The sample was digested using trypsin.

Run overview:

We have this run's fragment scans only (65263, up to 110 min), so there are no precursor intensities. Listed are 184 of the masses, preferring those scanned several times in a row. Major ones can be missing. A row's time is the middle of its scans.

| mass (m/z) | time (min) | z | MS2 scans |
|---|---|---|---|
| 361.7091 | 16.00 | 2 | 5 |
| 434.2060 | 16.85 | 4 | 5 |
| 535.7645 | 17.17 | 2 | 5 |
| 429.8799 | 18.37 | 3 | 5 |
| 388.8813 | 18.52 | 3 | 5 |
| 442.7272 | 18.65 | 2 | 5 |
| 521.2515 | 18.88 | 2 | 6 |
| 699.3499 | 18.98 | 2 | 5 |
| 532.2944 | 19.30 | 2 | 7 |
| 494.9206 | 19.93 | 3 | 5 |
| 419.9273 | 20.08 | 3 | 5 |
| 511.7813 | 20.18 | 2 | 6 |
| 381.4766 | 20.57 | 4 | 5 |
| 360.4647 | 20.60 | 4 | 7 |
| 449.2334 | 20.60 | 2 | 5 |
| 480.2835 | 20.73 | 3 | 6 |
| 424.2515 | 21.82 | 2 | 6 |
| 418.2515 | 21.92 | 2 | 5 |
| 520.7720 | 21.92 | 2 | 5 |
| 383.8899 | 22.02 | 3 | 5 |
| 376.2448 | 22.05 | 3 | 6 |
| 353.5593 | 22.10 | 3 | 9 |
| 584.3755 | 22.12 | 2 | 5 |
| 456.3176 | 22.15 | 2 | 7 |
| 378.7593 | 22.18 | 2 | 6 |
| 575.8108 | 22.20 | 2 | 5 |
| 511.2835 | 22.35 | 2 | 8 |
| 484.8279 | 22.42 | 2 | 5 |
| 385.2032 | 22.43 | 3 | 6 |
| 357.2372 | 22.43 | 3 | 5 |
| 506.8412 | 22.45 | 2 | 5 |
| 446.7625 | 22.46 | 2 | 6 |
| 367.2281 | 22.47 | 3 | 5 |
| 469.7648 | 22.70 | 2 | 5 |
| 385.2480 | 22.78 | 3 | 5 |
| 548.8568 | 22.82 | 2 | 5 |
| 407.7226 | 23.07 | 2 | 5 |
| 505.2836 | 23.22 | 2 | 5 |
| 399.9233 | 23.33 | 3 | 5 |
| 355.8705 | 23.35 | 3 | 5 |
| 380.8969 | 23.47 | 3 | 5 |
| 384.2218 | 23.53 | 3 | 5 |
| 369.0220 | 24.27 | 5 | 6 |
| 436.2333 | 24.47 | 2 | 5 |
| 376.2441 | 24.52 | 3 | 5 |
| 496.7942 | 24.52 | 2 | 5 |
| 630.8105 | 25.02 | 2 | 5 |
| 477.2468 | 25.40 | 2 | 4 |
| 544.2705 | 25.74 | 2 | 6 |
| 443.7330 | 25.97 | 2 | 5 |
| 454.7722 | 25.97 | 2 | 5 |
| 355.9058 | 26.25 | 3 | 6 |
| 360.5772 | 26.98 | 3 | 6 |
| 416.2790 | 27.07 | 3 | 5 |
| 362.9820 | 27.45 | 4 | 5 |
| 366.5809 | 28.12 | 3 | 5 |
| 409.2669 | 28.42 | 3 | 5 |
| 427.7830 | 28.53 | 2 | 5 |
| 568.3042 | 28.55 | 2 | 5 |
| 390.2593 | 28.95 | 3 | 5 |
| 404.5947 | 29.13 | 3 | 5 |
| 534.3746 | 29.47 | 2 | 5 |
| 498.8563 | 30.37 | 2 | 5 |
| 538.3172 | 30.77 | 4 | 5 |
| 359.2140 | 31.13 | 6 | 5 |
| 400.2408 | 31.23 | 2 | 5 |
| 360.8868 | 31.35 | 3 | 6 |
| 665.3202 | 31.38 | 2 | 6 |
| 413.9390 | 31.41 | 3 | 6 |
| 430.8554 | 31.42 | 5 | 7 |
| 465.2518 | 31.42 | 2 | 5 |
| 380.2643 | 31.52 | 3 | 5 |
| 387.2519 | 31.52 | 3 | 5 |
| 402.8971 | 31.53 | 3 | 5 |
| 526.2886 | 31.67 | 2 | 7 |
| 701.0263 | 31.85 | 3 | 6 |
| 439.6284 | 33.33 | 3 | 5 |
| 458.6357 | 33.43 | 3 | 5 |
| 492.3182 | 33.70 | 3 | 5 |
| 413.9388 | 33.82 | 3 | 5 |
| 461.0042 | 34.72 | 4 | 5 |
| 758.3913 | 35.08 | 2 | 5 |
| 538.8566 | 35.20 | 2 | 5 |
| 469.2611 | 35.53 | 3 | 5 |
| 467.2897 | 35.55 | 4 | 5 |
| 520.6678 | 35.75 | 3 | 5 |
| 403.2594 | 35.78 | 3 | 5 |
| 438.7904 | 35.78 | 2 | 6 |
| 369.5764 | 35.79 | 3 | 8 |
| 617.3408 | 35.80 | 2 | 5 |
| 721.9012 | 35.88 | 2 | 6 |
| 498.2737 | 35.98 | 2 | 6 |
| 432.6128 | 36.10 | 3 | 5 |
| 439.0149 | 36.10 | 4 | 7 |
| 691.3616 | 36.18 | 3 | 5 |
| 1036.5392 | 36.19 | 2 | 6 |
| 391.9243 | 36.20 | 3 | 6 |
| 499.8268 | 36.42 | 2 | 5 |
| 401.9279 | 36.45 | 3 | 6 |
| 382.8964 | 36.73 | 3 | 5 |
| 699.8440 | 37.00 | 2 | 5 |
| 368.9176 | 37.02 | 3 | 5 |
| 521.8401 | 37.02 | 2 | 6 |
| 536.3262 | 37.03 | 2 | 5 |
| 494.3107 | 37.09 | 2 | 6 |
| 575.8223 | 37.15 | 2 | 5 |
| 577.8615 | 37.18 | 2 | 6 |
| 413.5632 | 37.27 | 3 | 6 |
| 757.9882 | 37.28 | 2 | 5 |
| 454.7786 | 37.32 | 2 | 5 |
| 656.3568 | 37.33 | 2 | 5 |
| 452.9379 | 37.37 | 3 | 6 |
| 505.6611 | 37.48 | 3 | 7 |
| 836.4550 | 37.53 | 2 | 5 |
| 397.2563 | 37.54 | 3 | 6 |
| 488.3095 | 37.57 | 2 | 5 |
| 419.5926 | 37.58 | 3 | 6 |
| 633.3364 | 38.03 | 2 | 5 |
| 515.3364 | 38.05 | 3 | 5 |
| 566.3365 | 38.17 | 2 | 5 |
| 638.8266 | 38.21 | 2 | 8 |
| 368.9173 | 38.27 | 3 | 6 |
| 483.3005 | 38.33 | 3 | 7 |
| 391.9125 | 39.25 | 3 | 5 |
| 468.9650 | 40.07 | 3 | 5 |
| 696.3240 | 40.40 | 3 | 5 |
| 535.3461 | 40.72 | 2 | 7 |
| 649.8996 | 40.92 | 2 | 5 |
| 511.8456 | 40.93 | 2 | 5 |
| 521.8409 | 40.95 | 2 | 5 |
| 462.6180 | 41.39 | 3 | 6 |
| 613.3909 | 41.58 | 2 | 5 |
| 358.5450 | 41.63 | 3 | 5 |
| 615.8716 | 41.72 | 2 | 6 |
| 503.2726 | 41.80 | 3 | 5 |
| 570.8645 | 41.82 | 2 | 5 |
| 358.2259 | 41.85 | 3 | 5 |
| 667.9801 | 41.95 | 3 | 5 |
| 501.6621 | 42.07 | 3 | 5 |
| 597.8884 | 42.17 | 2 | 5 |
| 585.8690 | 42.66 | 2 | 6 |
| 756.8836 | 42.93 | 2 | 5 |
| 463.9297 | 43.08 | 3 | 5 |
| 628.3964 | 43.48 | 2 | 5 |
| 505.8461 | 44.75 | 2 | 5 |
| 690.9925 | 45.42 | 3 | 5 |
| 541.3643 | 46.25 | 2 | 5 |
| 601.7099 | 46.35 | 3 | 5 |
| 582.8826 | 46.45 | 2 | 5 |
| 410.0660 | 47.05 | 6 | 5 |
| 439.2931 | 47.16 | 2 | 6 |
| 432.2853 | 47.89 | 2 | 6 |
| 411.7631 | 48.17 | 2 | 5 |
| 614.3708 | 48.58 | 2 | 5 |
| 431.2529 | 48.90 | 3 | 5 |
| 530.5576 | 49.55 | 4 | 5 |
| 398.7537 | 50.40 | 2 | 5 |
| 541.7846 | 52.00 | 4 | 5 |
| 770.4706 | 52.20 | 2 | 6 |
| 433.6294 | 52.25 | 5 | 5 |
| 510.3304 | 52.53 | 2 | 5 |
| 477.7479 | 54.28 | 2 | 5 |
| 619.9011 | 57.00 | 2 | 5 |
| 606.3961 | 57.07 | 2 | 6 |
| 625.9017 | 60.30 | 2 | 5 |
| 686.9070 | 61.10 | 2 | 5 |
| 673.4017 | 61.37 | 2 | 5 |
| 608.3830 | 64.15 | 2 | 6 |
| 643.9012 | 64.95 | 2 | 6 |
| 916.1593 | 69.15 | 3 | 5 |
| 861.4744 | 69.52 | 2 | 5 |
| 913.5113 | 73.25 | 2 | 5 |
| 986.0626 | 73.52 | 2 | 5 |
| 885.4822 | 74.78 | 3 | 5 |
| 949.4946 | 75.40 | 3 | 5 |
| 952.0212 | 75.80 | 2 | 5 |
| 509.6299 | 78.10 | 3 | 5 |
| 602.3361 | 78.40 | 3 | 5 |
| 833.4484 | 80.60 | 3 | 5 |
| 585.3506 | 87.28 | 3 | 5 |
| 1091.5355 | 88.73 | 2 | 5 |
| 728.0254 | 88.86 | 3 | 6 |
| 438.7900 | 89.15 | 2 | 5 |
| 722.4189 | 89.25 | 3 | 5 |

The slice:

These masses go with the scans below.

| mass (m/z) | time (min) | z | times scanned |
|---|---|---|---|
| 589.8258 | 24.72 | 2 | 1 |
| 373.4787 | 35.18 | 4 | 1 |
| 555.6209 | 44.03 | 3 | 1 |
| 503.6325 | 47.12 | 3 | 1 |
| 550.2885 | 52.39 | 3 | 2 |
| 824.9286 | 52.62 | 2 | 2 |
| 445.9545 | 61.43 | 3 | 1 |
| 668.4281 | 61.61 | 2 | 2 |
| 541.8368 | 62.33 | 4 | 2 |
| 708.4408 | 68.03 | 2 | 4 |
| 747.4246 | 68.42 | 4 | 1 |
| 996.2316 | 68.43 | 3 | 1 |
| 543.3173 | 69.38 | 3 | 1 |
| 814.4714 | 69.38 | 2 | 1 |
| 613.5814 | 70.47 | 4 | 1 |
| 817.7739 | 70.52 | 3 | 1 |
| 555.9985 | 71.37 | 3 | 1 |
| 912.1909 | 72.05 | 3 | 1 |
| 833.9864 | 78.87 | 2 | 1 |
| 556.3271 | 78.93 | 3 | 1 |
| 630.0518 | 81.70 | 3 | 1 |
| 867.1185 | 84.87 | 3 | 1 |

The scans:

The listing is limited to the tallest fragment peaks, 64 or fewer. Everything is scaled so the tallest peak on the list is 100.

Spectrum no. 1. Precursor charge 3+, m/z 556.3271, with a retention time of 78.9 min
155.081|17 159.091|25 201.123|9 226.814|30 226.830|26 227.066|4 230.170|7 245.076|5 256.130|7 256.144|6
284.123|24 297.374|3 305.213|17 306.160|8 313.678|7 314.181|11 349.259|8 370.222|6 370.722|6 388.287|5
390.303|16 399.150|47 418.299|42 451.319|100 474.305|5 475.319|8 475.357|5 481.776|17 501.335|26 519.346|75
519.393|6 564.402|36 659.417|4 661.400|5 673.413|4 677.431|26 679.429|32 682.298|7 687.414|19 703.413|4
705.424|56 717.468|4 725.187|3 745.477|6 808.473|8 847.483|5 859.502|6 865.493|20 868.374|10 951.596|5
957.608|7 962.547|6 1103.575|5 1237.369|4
Call: (tmtpro)-LTWPGEDLK(tmtpro) [0.99]
Matched peaks:
155.081 int(PG)
159.091 imm(W)
227.066 int(ED-H2O)
245.076 int(ED)
284.123 int(PGE)
305.213 intact tag
390.303 a1+
399.150 int(PGED)
418.299 b1+
451.319 y1+
481.776 y6++
501.335 b2-H2O+
519.346 b2+
564.402 y2+
677.431 a3+
679.429 y3+
687.414 b3-H2O+
705.424 b3+
808.473 y4+
847.483 y5-H2O+
859.502 b5+
865.493 y5+
962.547 y6+
1103.575 b7+

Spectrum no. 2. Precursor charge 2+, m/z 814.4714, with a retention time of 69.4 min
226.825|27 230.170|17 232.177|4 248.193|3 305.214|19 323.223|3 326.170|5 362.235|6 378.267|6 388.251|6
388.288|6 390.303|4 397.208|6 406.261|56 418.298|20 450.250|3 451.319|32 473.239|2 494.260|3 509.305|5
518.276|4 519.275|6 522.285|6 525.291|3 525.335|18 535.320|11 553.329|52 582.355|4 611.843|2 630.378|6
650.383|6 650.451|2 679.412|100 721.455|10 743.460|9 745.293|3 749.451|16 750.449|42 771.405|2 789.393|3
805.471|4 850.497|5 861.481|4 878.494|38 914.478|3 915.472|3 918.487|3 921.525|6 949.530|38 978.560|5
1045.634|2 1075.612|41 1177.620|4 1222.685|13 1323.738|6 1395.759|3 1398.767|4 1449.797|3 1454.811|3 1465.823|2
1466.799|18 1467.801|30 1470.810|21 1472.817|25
Call: (tmtpro)-TFPVEAPMK(tmtpro) [0.99]
Matched peaks:
305.214 intact tag
326.170 int(PVE)
378.267 a1+
397.208 int(PVEA)
406.261 b1+
451.319 y1+
473.239 int(FPVE)
494.260 int(PVEAP)
525.335 a2+
535.320 b2-H2O+
553.329 b2+
582.355 y2+
611.843 y8++
650.383 b3+
679.412 y3+
721.455 a4+
749.451 b4+
750.449 y4+
805.471 prec-H2O++
850.497 a5+
861.481 y5-H2O+
878.494 b5+
949.530 b6+
978.560 y6+
1075.612 y7+
1177.620 b8+
1222.685 y8+

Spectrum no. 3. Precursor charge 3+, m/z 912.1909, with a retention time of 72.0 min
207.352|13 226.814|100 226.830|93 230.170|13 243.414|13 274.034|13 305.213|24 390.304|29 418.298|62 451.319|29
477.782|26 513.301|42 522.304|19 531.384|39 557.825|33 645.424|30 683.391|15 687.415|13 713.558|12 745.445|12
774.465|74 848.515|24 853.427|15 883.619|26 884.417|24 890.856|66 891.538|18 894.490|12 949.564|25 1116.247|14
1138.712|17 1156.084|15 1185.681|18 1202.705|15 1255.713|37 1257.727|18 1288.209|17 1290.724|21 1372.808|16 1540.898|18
Call: (tmtpro)-IINEPTAAALAYGM(ox)DK(tmtpro)K(tmtpro) [0.99]
Matched peaks:
305.213 intact tag
390.304 a1+
418.298 b1+
451.319 y1+
531.384 b2+
645.424 b3+
683.391 y6++
774.465 b4+
883.619 y2+
890.856 prec-CH4SO+++
1138.712 y5-CH4SO+
1185.681 b9+
1202.705 y5+
1372.808 y7-CH4SO+

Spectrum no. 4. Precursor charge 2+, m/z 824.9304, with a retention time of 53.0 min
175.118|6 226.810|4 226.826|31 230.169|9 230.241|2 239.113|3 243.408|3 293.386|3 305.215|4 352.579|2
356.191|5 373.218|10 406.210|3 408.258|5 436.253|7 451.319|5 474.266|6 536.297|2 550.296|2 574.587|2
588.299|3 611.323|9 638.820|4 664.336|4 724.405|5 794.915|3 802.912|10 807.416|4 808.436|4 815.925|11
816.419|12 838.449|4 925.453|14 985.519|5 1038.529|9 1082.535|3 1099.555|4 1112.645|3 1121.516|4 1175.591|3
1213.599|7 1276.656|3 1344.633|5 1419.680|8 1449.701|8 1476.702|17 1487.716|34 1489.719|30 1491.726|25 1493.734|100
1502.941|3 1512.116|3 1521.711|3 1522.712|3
Call: (tmtpro)-MNNFNLHTPTR [0.99]
Matched peaks:
175.118 y1+
305.215 intact tag
356.191 y3-NH3+
373.218 y3+
408.258 a1+
436.253 b1+
474.266 y4+
550.296 b2+
588.299 b7++
611.323 y5+
638.820 b8++
664.336 b3+
724.405 y6+
815.925 prec-H2O++
816.419 prec-NH3++
838.449 y7+
925.453 b5+
985.519 y8+
1038.529 b6+
1082.535 y9-NH3+
1099.555 y9+
1175.591 b7+
1213.599 y10+

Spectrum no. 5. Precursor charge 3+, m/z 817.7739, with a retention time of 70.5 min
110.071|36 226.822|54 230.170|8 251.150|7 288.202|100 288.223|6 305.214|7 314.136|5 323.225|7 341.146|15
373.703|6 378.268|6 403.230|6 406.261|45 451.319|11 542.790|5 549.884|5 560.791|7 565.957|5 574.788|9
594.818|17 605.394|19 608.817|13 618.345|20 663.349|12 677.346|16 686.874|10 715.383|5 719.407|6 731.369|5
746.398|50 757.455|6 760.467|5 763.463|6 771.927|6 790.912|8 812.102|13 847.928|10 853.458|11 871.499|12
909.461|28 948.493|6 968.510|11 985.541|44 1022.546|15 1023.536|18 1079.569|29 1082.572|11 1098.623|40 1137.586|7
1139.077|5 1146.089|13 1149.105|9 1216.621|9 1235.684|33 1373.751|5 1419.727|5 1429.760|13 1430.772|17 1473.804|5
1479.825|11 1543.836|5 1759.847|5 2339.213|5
Call: (tmtpro)-TPQDYIGHHLNNLQLDLR [0.99]
Matched peaks:
110.071 imm(H)
251.150 int(HL)
288.202 y2+
305.214 intact tag
341.146 int(PQD)
378.268 a1+
403.230 y3+
406.261 b1+
608.817 b8++
618.345 y10++
677.346 b9++
686.874 y11++
715.383 y12++
746.398 b4+
757.455 y6+
771.927 y13++
790.912 b11++
812.102 prec-NH3+++
847.928 b12++
853.458 y14++
871.499 y7+
909.461 b5+
968.510 b14++
985.541 y8+
1022.546 b6+
1023.536 y17++
1079.569 b7+
1098.623 y9+
1216.621 b8+
1235.684 y10+
1429.760 y12+
1430.772 y12+ M+1

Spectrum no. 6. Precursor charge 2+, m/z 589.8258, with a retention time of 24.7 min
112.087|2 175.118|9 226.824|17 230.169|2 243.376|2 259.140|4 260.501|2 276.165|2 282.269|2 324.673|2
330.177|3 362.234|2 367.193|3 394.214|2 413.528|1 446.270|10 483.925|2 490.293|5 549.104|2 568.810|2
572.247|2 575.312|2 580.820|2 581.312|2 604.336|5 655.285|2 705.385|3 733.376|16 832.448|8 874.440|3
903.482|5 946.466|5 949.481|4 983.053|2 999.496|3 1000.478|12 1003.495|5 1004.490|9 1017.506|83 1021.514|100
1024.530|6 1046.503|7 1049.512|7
Call: (tmtpro)-GQNEVATR [0.99]
Matched peaks:
112.087 imm(R-NH3)
175.118 y1+
259.140 y2-NH3+
276.165 y2+
330.177 y3-NH3+
362.234 b1+
446.270 y4+
490.293 b2+
575.312 y5+
580.820 prec-H2O++
581.312 prec-NH3++
604.336 b3+
705.385 a4+
733.376 b4+
832.448 b5+
903.482 b6+

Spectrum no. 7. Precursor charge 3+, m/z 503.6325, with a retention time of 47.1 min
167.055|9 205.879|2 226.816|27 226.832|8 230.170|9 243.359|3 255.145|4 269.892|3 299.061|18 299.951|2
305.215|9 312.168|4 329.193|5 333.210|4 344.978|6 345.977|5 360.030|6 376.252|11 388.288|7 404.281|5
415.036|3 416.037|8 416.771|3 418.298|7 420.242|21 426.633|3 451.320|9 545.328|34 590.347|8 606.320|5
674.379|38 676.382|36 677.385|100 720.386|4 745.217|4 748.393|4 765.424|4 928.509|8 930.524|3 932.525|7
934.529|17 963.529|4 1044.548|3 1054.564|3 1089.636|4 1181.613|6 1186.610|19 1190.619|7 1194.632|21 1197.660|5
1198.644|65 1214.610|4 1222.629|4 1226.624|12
Call: (tmtpro)-DWAAK(tmtpro)GPR [0.75]
Matched peaks:
255.145 y2-NH3+
305.215 intact tag
312.168 y3-NH3+
329.193 y3+
416.771 y5++
420.242 b1+
545.328 y7++
606.320 b2+
748.393 b4+
1089.636 y7+

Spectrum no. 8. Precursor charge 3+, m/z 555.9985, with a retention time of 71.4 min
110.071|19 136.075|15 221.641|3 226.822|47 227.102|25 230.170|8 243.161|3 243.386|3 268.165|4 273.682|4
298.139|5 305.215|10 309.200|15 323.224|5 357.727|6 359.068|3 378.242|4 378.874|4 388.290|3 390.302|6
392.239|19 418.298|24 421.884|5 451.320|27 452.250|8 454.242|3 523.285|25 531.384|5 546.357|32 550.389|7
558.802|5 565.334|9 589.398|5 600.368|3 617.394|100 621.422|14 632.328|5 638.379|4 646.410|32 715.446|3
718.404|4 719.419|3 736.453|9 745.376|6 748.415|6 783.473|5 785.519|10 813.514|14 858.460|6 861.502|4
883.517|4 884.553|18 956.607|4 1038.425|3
Call: (tmtpro)-ILDHFDAVK(tmtpro) [0.99]
Matched peaks:
110.071 imm(H)
305.215 intact tag
390.302 a1+
392.239 b4++
418.298 b1+
451.320 y1+
523.285 b6++
531.384 b2+
550.389 y2+
558.802 b7++
621.422 y3+
646.410 b3+
719.419 y4-NH3+
736.453 y4+
783.473 b4+
883.517 y5+

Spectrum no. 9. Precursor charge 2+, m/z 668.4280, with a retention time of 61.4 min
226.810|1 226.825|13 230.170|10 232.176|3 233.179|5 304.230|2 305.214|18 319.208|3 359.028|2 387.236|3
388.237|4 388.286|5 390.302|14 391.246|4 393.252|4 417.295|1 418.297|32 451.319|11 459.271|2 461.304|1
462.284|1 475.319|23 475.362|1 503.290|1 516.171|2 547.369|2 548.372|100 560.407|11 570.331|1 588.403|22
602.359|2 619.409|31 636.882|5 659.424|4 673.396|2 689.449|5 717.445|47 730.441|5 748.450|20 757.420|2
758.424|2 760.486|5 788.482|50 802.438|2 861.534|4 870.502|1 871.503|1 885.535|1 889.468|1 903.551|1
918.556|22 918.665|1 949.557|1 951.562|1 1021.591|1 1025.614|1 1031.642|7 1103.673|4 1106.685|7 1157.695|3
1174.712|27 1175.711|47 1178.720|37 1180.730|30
Call: (tmtpro)-LGIEAPK(tmtpro) [0.99]
Matched peaks:
305.214 intact tag
390.302 a1+
418.297 b1+
451.319 y1+
475.319 b2+
548.372 y2+
560.407 a3+
588.403 b3+
619.409 y3+
659.424 prec-H2O++
689.449 a4+
717.445 b4+
730.441 y4-H2O+
748.450 y4+
760.486 a5+
788.482 b5+
861.534 y5+
885.535 b6+
918.556 y6+

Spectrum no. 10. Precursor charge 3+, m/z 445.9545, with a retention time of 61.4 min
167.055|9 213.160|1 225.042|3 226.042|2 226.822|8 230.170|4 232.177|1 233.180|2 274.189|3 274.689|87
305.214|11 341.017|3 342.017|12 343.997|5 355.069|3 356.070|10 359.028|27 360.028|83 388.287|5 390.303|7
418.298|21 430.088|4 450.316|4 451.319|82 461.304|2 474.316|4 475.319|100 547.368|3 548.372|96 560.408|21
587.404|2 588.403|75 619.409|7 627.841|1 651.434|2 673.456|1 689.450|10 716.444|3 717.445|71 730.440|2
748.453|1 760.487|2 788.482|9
Same neutral mass as scan 9, in a different charge state and at about the same time. Recurring here: scan 9's b2+, b3+, b4+, b5+, y1+, y2+, y3+ and y4+.
Call: (tmtpro)-LGIEAPK(tmtpro) [0.99]
Matched peaks:
274.689 y2++
305.214 intact tag
390.303 a1+
418.298 b1+
451.319 y1+
475.319 b2+
548.372 y2+
560.408 a3+
588.403 b3+
619.409 y3+
689.450 a4+
717.445 b4+
730.440 y4-H2O+
748.453 y4+
760.487 a5+
788.482 b5+

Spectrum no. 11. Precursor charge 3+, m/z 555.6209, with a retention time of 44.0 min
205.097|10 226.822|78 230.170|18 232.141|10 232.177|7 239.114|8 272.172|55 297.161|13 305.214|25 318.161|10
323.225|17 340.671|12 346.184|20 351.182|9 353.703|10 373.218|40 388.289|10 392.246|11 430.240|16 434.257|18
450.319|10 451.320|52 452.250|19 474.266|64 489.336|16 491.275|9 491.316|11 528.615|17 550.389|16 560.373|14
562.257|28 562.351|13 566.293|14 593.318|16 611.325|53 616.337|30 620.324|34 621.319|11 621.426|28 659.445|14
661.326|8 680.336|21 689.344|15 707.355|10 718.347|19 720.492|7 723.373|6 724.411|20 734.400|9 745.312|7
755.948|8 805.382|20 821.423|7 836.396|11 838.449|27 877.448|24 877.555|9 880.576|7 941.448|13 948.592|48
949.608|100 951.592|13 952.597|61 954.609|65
Compared with scan 4, this peptide measures about 15.99 Da heavier. Shared peaks include scan 4's y3+, y4+, y5+, y6+ and y7+. Shifted by that mass: that scan's b1+ to 452.250, b2+ to 566.293, b3+ to 680.336, b5+ to 941.448.
Call: (tmtpro)-M(ox)NNFNLHTPTR [0.99]
Matched peaks:
297.161 y5-H2O++
305.214 intact tag
353.703 y6-H2O++
373.218 y3+
452.250 b1+
474.266 y4+
566.293 b2+
593.318 y5-H2O+
611.325 y5+
616.337 b3-CH4SO+
680.336 b3+
724.411 y6+
821.423 y7-NH3+
838.449 y7+
877.448 b5-CH4SO+
941.448 b5+

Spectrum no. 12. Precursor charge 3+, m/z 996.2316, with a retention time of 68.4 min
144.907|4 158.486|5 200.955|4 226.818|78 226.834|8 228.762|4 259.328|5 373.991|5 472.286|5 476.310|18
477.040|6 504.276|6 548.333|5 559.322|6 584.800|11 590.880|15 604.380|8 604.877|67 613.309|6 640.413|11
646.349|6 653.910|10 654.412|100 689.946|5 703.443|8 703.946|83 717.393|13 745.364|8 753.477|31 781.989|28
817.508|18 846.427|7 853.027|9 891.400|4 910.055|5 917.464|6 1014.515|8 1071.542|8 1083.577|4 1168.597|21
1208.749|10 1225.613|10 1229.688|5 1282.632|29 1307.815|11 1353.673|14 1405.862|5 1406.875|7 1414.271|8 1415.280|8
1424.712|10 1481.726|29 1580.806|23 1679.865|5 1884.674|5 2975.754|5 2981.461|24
Call: (tmtpro)-K(tmtpro)VDSGLVVVGAAGGPGPAEASSPLSR [0.99]
Matched peaks:
472.286 y4+
476.310 b3++
548.333 b5++
559.322 y5+
584.800 y12++
604.877 b6++
613.309 y13++
646.349 y6+
654.412 b7++
703.946 b8++
717.393 y7+
753.477 b9++
781.989 b10++
817.508 b11++
846.427 y8+
853.027 b12++
910.055 b14++
917.464 y9+
1014.515 y10+
1071.542 y11+
1168.597 y12+
1208.749 b6+
1225.613 y13+
1282.632 y14+
1307.815 b7+
1353.673 y15+
1406.875 b8+
1424.712 y16+
1481.726 y17+
1580.806 y18+
1679.865 y19+

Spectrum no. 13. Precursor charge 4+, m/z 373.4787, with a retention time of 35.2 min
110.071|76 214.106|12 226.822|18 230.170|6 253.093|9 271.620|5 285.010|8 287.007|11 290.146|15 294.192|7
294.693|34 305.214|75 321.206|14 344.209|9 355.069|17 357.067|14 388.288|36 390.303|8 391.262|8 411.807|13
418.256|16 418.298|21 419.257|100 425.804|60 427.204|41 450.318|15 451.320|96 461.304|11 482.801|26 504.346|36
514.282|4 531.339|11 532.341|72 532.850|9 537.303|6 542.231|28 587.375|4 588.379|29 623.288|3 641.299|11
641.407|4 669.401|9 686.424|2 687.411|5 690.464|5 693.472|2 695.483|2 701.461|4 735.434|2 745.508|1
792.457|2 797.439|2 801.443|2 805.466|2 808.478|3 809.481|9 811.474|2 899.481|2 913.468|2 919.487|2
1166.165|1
Call: (tmtpro)-LK(tmtpro)VDHDR [0.99]
Matched peaks:
110.071 imm(H)
214.106 y3++
271.620 y4++
290.146 y2+
305.214 intact tag
390.303 a1+
418.298 b1+
425.804 b2++
427.204 y3+
532.850 b4++
537.303 y6++
542.231 y4+
623.288 y5-H2O+
641.299 y5+

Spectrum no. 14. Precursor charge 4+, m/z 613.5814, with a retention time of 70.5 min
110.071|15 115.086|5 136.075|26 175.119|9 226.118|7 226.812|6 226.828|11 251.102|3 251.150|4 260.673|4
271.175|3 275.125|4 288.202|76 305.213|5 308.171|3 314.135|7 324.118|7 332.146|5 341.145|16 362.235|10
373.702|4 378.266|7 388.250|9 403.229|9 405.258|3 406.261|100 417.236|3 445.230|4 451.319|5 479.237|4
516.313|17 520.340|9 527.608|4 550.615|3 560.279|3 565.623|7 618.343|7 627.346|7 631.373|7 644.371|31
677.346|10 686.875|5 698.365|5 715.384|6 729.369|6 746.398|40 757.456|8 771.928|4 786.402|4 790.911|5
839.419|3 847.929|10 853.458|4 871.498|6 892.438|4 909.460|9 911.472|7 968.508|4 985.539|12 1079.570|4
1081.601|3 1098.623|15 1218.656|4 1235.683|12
Same neutral mass as scan 5, at another charge and at about the same time. The peaks in common include that scan's y8+, y9+, y10+, y10++, y11++, y12++, y13++ and y14++.
Call: (tmtpro)-TPQDYIGHHLNNLQLDLR [0.99]
Matched peaks:
110.071 imm(H)
136.075 imm(Y)
175.119 y1+
226.118 int(PQ)
251.150 int(HL)
271.175 y2-NH3+
275.125 int(HH)
288.202 y2+
305.213 intact tag
308.171 int(IGH)
332.146 int(GHH)
341.145 int(PQD)
378.266 a1+
403.229 y3+
406.261 b1+
445.230 int(IGHH)
479.237 int(HLNN)
516.313 y4+
527.608 b11+++
565.623 b12+++
618.343 y10++
627.346 y5-NH3+
631.373 b3+
644.371 y5+
677.346 b9++
686.875 y11++
715.384 y12++
729.369 b4-NH3+
746.398 b4+
757.456 y6+
771.928 y13++
790.911 b11++
839.419 b12-NH3++
847.929 b12++
853.458 y14++
871.498 y7+
892.438 b5-NH3+
909.460 b5+
968.508 b14++
985.539 y8+
1079.570 b7+
1081.601 y9-NH3+
1098.623 y9+
1218.656 y10-NH3+
1235.683 y10+

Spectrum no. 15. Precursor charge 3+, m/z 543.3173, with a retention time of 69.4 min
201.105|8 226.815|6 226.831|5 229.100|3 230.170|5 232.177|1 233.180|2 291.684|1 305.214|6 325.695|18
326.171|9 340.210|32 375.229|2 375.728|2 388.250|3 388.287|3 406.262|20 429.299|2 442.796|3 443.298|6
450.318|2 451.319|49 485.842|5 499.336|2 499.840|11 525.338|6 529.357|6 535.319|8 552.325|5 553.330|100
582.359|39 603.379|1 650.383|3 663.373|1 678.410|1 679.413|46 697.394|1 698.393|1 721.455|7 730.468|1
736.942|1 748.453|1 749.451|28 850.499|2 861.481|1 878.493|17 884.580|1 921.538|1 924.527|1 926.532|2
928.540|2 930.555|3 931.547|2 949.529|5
The same neutral mass as scan 2, in a different charge state and at about the same time. Recurring here: that scan's b2+, b3+, b4+, b5+, b6+, y1+, y2+ and y3+.
Call: (tmtpro)-TFPVEAPMK(tmtpro) [0.99]
Matched peaks:
201.105 int(PM-CO)
229.100 int(PM)
291.684 y2++
305.214 intact tag
326.171 int(PVE)
340.210 y3++
375.728 y4++
406.262 b1+
451.319 y1+
525.338 a2+
535.319 b2-H2O+
553.330 b2+
582.359 y2+
650.383 b3+
679.413 y3+
721.455 a4+
749.451 b4+
850.499 a5+
861.481 y5-H2O+
878.493 b5+
921.538 a6+
949.529 b6+

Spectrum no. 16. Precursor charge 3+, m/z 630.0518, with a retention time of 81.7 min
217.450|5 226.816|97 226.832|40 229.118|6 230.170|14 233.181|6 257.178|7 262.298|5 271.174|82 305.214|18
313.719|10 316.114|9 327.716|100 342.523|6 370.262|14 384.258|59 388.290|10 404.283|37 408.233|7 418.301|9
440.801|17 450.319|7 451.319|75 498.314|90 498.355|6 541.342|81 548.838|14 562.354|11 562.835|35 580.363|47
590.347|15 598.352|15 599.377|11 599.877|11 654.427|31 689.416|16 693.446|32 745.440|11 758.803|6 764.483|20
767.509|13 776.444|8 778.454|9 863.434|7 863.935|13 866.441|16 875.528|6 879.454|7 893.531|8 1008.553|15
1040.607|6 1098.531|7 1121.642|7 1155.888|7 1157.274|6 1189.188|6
Call: (tmtpro)-VHLLLDEALQ(deam)K(tmtpro) [0.99]
Matched peaks:
229.118 int(LD)
271.174 b2++
305.214 intact tag
316.114 int(DEA)
327.716 b3++
384.258 b4++
404.283 b1+
440.801 b5++
451.319 y1+
498.314 b6++
541.342 b2+
562.354 y2-H2O+
562.835 b7++
580.363 y2+
598.352 b8++
654.427 b3+
693.446 y3+
764.483 y4+
767.509 b4+
893.531 y5+
1008.553 y6+
1121.642 y7+

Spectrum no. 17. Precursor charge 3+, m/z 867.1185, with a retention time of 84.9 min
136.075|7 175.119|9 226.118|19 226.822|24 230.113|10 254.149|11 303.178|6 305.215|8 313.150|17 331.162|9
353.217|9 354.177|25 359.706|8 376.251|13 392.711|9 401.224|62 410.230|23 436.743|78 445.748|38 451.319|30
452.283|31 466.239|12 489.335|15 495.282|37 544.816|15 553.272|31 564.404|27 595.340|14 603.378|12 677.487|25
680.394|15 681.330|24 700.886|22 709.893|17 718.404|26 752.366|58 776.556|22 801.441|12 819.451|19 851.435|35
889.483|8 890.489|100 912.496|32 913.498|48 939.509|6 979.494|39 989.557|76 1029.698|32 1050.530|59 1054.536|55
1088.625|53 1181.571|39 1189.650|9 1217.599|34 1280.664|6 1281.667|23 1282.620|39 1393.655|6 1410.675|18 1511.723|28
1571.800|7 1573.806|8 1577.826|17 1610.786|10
Call: (tmtpro)-ALNDTAVVTQTMAQVAQSYQR [0.99]
Matched peaks:
136.075 imm(Y)
175.119 y1+
230.113 int(TQ)
303.178 y2+
305.215 intact tag
313.150 int(TQT-H2O)
331.162 int(TQT)
376.251 b1+
466.239 y3+
489.335 b2+
553.272 y4+
603.378 b3+
681.330 y5+
718.404 b4+
752.366 y6+
801.441 b5-H2O+
819.451 b5+
851.435 y7+
890.489 b6+
979.494 y8+
989.557 b7+
1050.530 y9+
1088.625 b8+
1181.571 y10+
1282.620 y11+
1393.655 y12-NH3+
1410.675 y12+
1511.723 y13+
1610.786 y14+

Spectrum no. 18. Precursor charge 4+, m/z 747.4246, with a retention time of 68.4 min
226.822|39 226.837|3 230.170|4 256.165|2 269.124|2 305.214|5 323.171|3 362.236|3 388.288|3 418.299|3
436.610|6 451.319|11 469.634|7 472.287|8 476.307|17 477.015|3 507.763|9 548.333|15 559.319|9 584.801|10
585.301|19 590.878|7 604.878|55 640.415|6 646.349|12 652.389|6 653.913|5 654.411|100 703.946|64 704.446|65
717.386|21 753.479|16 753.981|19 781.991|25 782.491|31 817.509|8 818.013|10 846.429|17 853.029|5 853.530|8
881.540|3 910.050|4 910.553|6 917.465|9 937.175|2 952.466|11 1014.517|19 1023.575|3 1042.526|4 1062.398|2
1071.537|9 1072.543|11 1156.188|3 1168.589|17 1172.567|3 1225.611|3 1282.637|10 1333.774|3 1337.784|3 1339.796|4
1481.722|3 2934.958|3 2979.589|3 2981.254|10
Same neutral mass as scan 12, in a different charge state and at about the same time. The peaks in common include scan 12's y9+, y10+, y11+, y12+, y12++, y13+, y14+ and y17+.
Call: (tmtpro)-K(tmtpro)VDSGLVVVGAAGGPGPAEASSPLSR [0.99]
Matched peaks:
256.165 int(VVG)
269.124 int(GGPG)
305.214 intact tag
323.171 int(PGPA)
472.287 y4+
476.307 b3++
507.763 y10++
548.333 b5++
559.319 y5+
584.801 y12++
604.878 b6++
646.349 y6+
654.411 b7++
703.946 b8++
704.446 b8++ M+1
717.386 y7+
753.479 b9++
753.981 b9++ M+1
781.991 b10++
782.491 b10++ M+1
817.509 b11++
818.013 b11++ M+1
846.429 y8+
853.029 b12++
853.530 b12++ M+1
881.540 b13++
910.050 b14++
910.553 b14++ M+1
917.465 y9+
1014.517 y10+
1071.537 y11+
1072.543 y11+ M+1
1168.589 y12+
1225.611 y13+
1282.637 y14+
1481.722 y17+

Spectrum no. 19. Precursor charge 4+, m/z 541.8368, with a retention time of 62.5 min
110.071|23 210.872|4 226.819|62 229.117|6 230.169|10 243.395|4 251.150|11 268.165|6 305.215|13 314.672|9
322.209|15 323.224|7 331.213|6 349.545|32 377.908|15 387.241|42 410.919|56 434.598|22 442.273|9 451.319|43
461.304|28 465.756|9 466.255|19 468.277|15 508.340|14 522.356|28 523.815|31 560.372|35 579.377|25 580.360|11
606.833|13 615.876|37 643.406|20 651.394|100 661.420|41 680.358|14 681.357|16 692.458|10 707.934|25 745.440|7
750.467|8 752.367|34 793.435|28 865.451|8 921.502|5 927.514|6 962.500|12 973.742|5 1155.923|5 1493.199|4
Call: (tmtpro)-HK(tmtpro)GDLAAIVEAK(tmtpro) [0.99]
Matched peaks:
110.071 imm(H)
229.117 int(DL)
305.215 intact tag
349.545 b4+++
387.241 b5+++
410.919 b6+++
434.598 b7+++
442.273 b1+
451.319 y1+
522.356 y2+
523.815 b4++
580.360 b5++
615.876 b6++
651.394 y3+
707.934 b8++
750.467 y4+

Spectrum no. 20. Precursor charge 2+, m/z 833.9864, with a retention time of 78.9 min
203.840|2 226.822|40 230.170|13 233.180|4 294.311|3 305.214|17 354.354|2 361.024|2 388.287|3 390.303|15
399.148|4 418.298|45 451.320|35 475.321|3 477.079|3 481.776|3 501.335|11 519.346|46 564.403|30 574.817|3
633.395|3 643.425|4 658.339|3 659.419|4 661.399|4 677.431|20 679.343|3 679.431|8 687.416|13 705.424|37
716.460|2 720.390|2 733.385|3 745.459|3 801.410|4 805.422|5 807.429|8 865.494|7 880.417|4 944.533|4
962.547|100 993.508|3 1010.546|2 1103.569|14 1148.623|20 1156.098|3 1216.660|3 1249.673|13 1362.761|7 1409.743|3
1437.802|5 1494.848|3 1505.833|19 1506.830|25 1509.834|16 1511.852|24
The same neutral mass as scan 1, at another charge and at about the same time. Shared peaks include that scan's b3+, b7+, y1+, y2+, y3+, y5+, y6+ and y6++.
Call: (tmtpro)-LTWPGEDLK(tmtpro) [0.99]
Matched peaks:
305.214 intact tag
390.303 a1+
399.148 int(PGED)
418.298 b1+
451.320 y1+
481.776 y6++
501.335 b2-H2O+
519.346 b2+
564.403 y2+
574.817 y7++
677.431 a3+
679.431 y3+
687.416 b3-H2O+
705.424 b3+
865.494 y5+
944.533 y6-H2O+
962.547 y6+
1103.569 b7+
1148.623 y7+
1216.660 b8+
1249.673 y8+

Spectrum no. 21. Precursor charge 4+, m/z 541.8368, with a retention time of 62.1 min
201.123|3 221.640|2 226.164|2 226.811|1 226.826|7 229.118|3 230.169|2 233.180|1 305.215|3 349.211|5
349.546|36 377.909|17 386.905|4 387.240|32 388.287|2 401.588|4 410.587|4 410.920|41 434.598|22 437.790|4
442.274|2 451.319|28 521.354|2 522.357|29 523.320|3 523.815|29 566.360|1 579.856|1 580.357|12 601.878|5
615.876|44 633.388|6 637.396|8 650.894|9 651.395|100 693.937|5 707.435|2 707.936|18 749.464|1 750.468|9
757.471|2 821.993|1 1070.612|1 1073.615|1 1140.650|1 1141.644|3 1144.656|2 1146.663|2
Same precursor as scan 19 and at about the same time. The peaks in common include scan 19's b6++, b6+++, b7+++, b8++, y1+, y2+, y3+ and y4+.
Call: (tmtpro)-HK(tmtpro)GDLAAIVEAK(tmtpro) [0.99]
Matched peaks:
201.123 int(DL-CO)
221.640 b1++
226.164 y1++
229.118 int(DL)
305.215 intact tag
349.546 b4+++
387.240 b5+++
410.920 b6+++
434.598 b7+++
437.790 b2++
442.274 b1+
451.319 y1+
522.357 y2+
523.815 b4++
580.357 b5++
615.876 b6++
633.388 y3-H2O+
651.395 y3+
707.936 b8++
750.468 y4+
757.471 b9++
821.993 b10++

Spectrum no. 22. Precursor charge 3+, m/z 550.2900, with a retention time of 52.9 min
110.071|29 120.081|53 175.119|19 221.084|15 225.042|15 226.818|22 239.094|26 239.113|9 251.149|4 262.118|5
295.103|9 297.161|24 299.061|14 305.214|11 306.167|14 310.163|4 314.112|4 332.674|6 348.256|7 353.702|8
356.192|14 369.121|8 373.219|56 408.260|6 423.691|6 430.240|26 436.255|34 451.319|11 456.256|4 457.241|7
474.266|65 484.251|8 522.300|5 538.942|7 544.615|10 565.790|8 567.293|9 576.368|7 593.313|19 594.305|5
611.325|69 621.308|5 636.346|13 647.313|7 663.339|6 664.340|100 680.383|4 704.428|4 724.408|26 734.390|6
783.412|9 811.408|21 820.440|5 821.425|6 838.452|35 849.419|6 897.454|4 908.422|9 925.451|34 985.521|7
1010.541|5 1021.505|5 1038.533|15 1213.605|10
Same neutral mass as scan 4, at another charge and at about the same time. Shared peaks include that scan's y1+, y3+, y4+, y5+, y6+, y7+, y8+ and y10+.
Call: (tmtpro)-MNNFNLHTPTR [0.99]
Matched peaks:
110.071 imm(H)
120.081 imm(F)
175.119 y1+
239.113 int(HT)
251.149 int(LH)
262.118 int(NF)
297.161 y5-H2O++
305.214 intact tag
306.167 y5++
353.702 y6-H2O++
356.192 y3-NH3+
373.219 y3+
408.260 a1+
436.255 b1+
456.256 y4-H2O+
457.241 y4-NH3+
474.266 y4+
522.300 a2+
544.615 prec-NH3+++
593.313 y5-H2O+
611.325 y5+
636.346 a3+
647.313 b3-NH3+
664.340 b3+
724.408 y6+
783.412 a4+
811.408 b4+
820.440 y7-H2O+
821.425 y7-NH3+
838.452 y7+
897.454 a5+
908.422 b5-NH3+
925.451 b5+
985.521 y8+
1010.541 a6+
1021.505 b6-NH3+
1038.533 b6+
1213.605 y10+

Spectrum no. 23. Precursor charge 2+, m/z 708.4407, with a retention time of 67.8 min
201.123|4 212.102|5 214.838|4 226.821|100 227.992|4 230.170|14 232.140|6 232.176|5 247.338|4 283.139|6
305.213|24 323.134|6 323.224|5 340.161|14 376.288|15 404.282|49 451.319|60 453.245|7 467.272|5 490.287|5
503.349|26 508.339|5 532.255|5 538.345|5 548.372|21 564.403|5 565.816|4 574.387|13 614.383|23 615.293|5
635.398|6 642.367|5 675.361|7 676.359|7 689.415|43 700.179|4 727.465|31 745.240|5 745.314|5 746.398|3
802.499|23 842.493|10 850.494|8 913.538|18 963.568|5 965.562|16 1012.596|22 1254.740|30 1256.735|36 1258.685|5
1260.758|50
Call: (tmtpro)-VVADLYK(tmtpro) [0.99]
Matched peaks:
305.213 intact tag
376.288 a1+
404.282 b1+
451.319 y1+
503.349 b2+
574.387 b3+
614.383 y2+
689.415 b4+
727.465 y3+
802.499 b5+
842.493 y4+
913.538 y5+
965.562 b6+
1012.596 y6+

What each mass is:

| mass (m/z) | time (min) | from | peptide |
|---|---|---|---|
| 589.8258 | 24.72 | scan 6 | (tmtpro)-GQNEVATR |
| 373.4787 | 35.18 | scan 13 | (tmtpro)-LK(tmtpro)VDHDR |
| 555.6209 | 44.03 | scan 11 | (tmtpro)-M(ox)NNFNLHTPTR |
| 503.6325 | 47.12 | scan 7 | (tmtpro)-DWAAK(tmtpro)GPR (uncertain) |
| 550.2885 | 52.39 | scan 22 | (tmtpro)-MNNFNLHTPTR |
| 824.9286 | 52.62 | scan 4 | (tmtpro)-MNNFNLHTPTR |
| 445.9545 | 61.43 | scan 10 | (tmtpro)-LGIEAPK(tmtpro) |
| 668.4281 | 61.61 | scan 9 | (tmtpro)-LGIEAPK(tmtpro) |
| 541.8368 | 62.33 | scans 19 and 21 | (tmtpro)-HK(tmtpro)GDLAAIVEAK(tmtpro) |
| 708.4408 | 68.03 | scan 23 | (tmtpro)-VVADLYK(tmtpro) |
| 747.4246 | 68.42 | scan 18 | (tmtpro)-K(tmtpro)VDSGLVVVGAAGGPGPAEASSPLSR |
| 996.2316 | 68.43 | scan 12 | (tmtpro)-K(tmtpro)VDSGLVVVGAAGGPGPAEASSPLSR |
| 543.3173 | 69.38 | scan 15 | (tmtpro)-TFPVEAPMK(tmtpro) |
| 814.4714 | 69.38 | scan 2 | (tmtpro)-TFPVEAPMK(tmtpro) |
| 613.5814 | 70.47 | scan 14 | (tmtpro)-TPQDYIGHHLNNLQLDLR |
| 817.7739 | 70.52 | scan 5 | (tmtpro)-TPQDYIGHHLNNLQLDLR |
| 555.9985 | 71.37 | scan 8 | (tmtpro)-ILDHFDAVK(tmtpro) |
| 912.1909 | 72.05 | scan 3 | (tmtpro)-IINEPTAAALAYGM(ox)DK(tmtpro)K(tmtpro) |
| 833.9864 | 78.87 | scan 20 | (tmtpro)-LTWPGEDLK(tmtpro) |
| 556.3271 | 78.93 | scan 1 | (tmtpro)-LTWPGEDLK(tmtpro) |
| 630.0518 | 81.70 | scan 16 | (tmtpro)-VHLLLDEALQ(deam)K(tmtpro) |
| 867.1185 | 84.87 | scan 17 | (tmtpro)-ALNDTAVVTQTMAQVAQSYQR |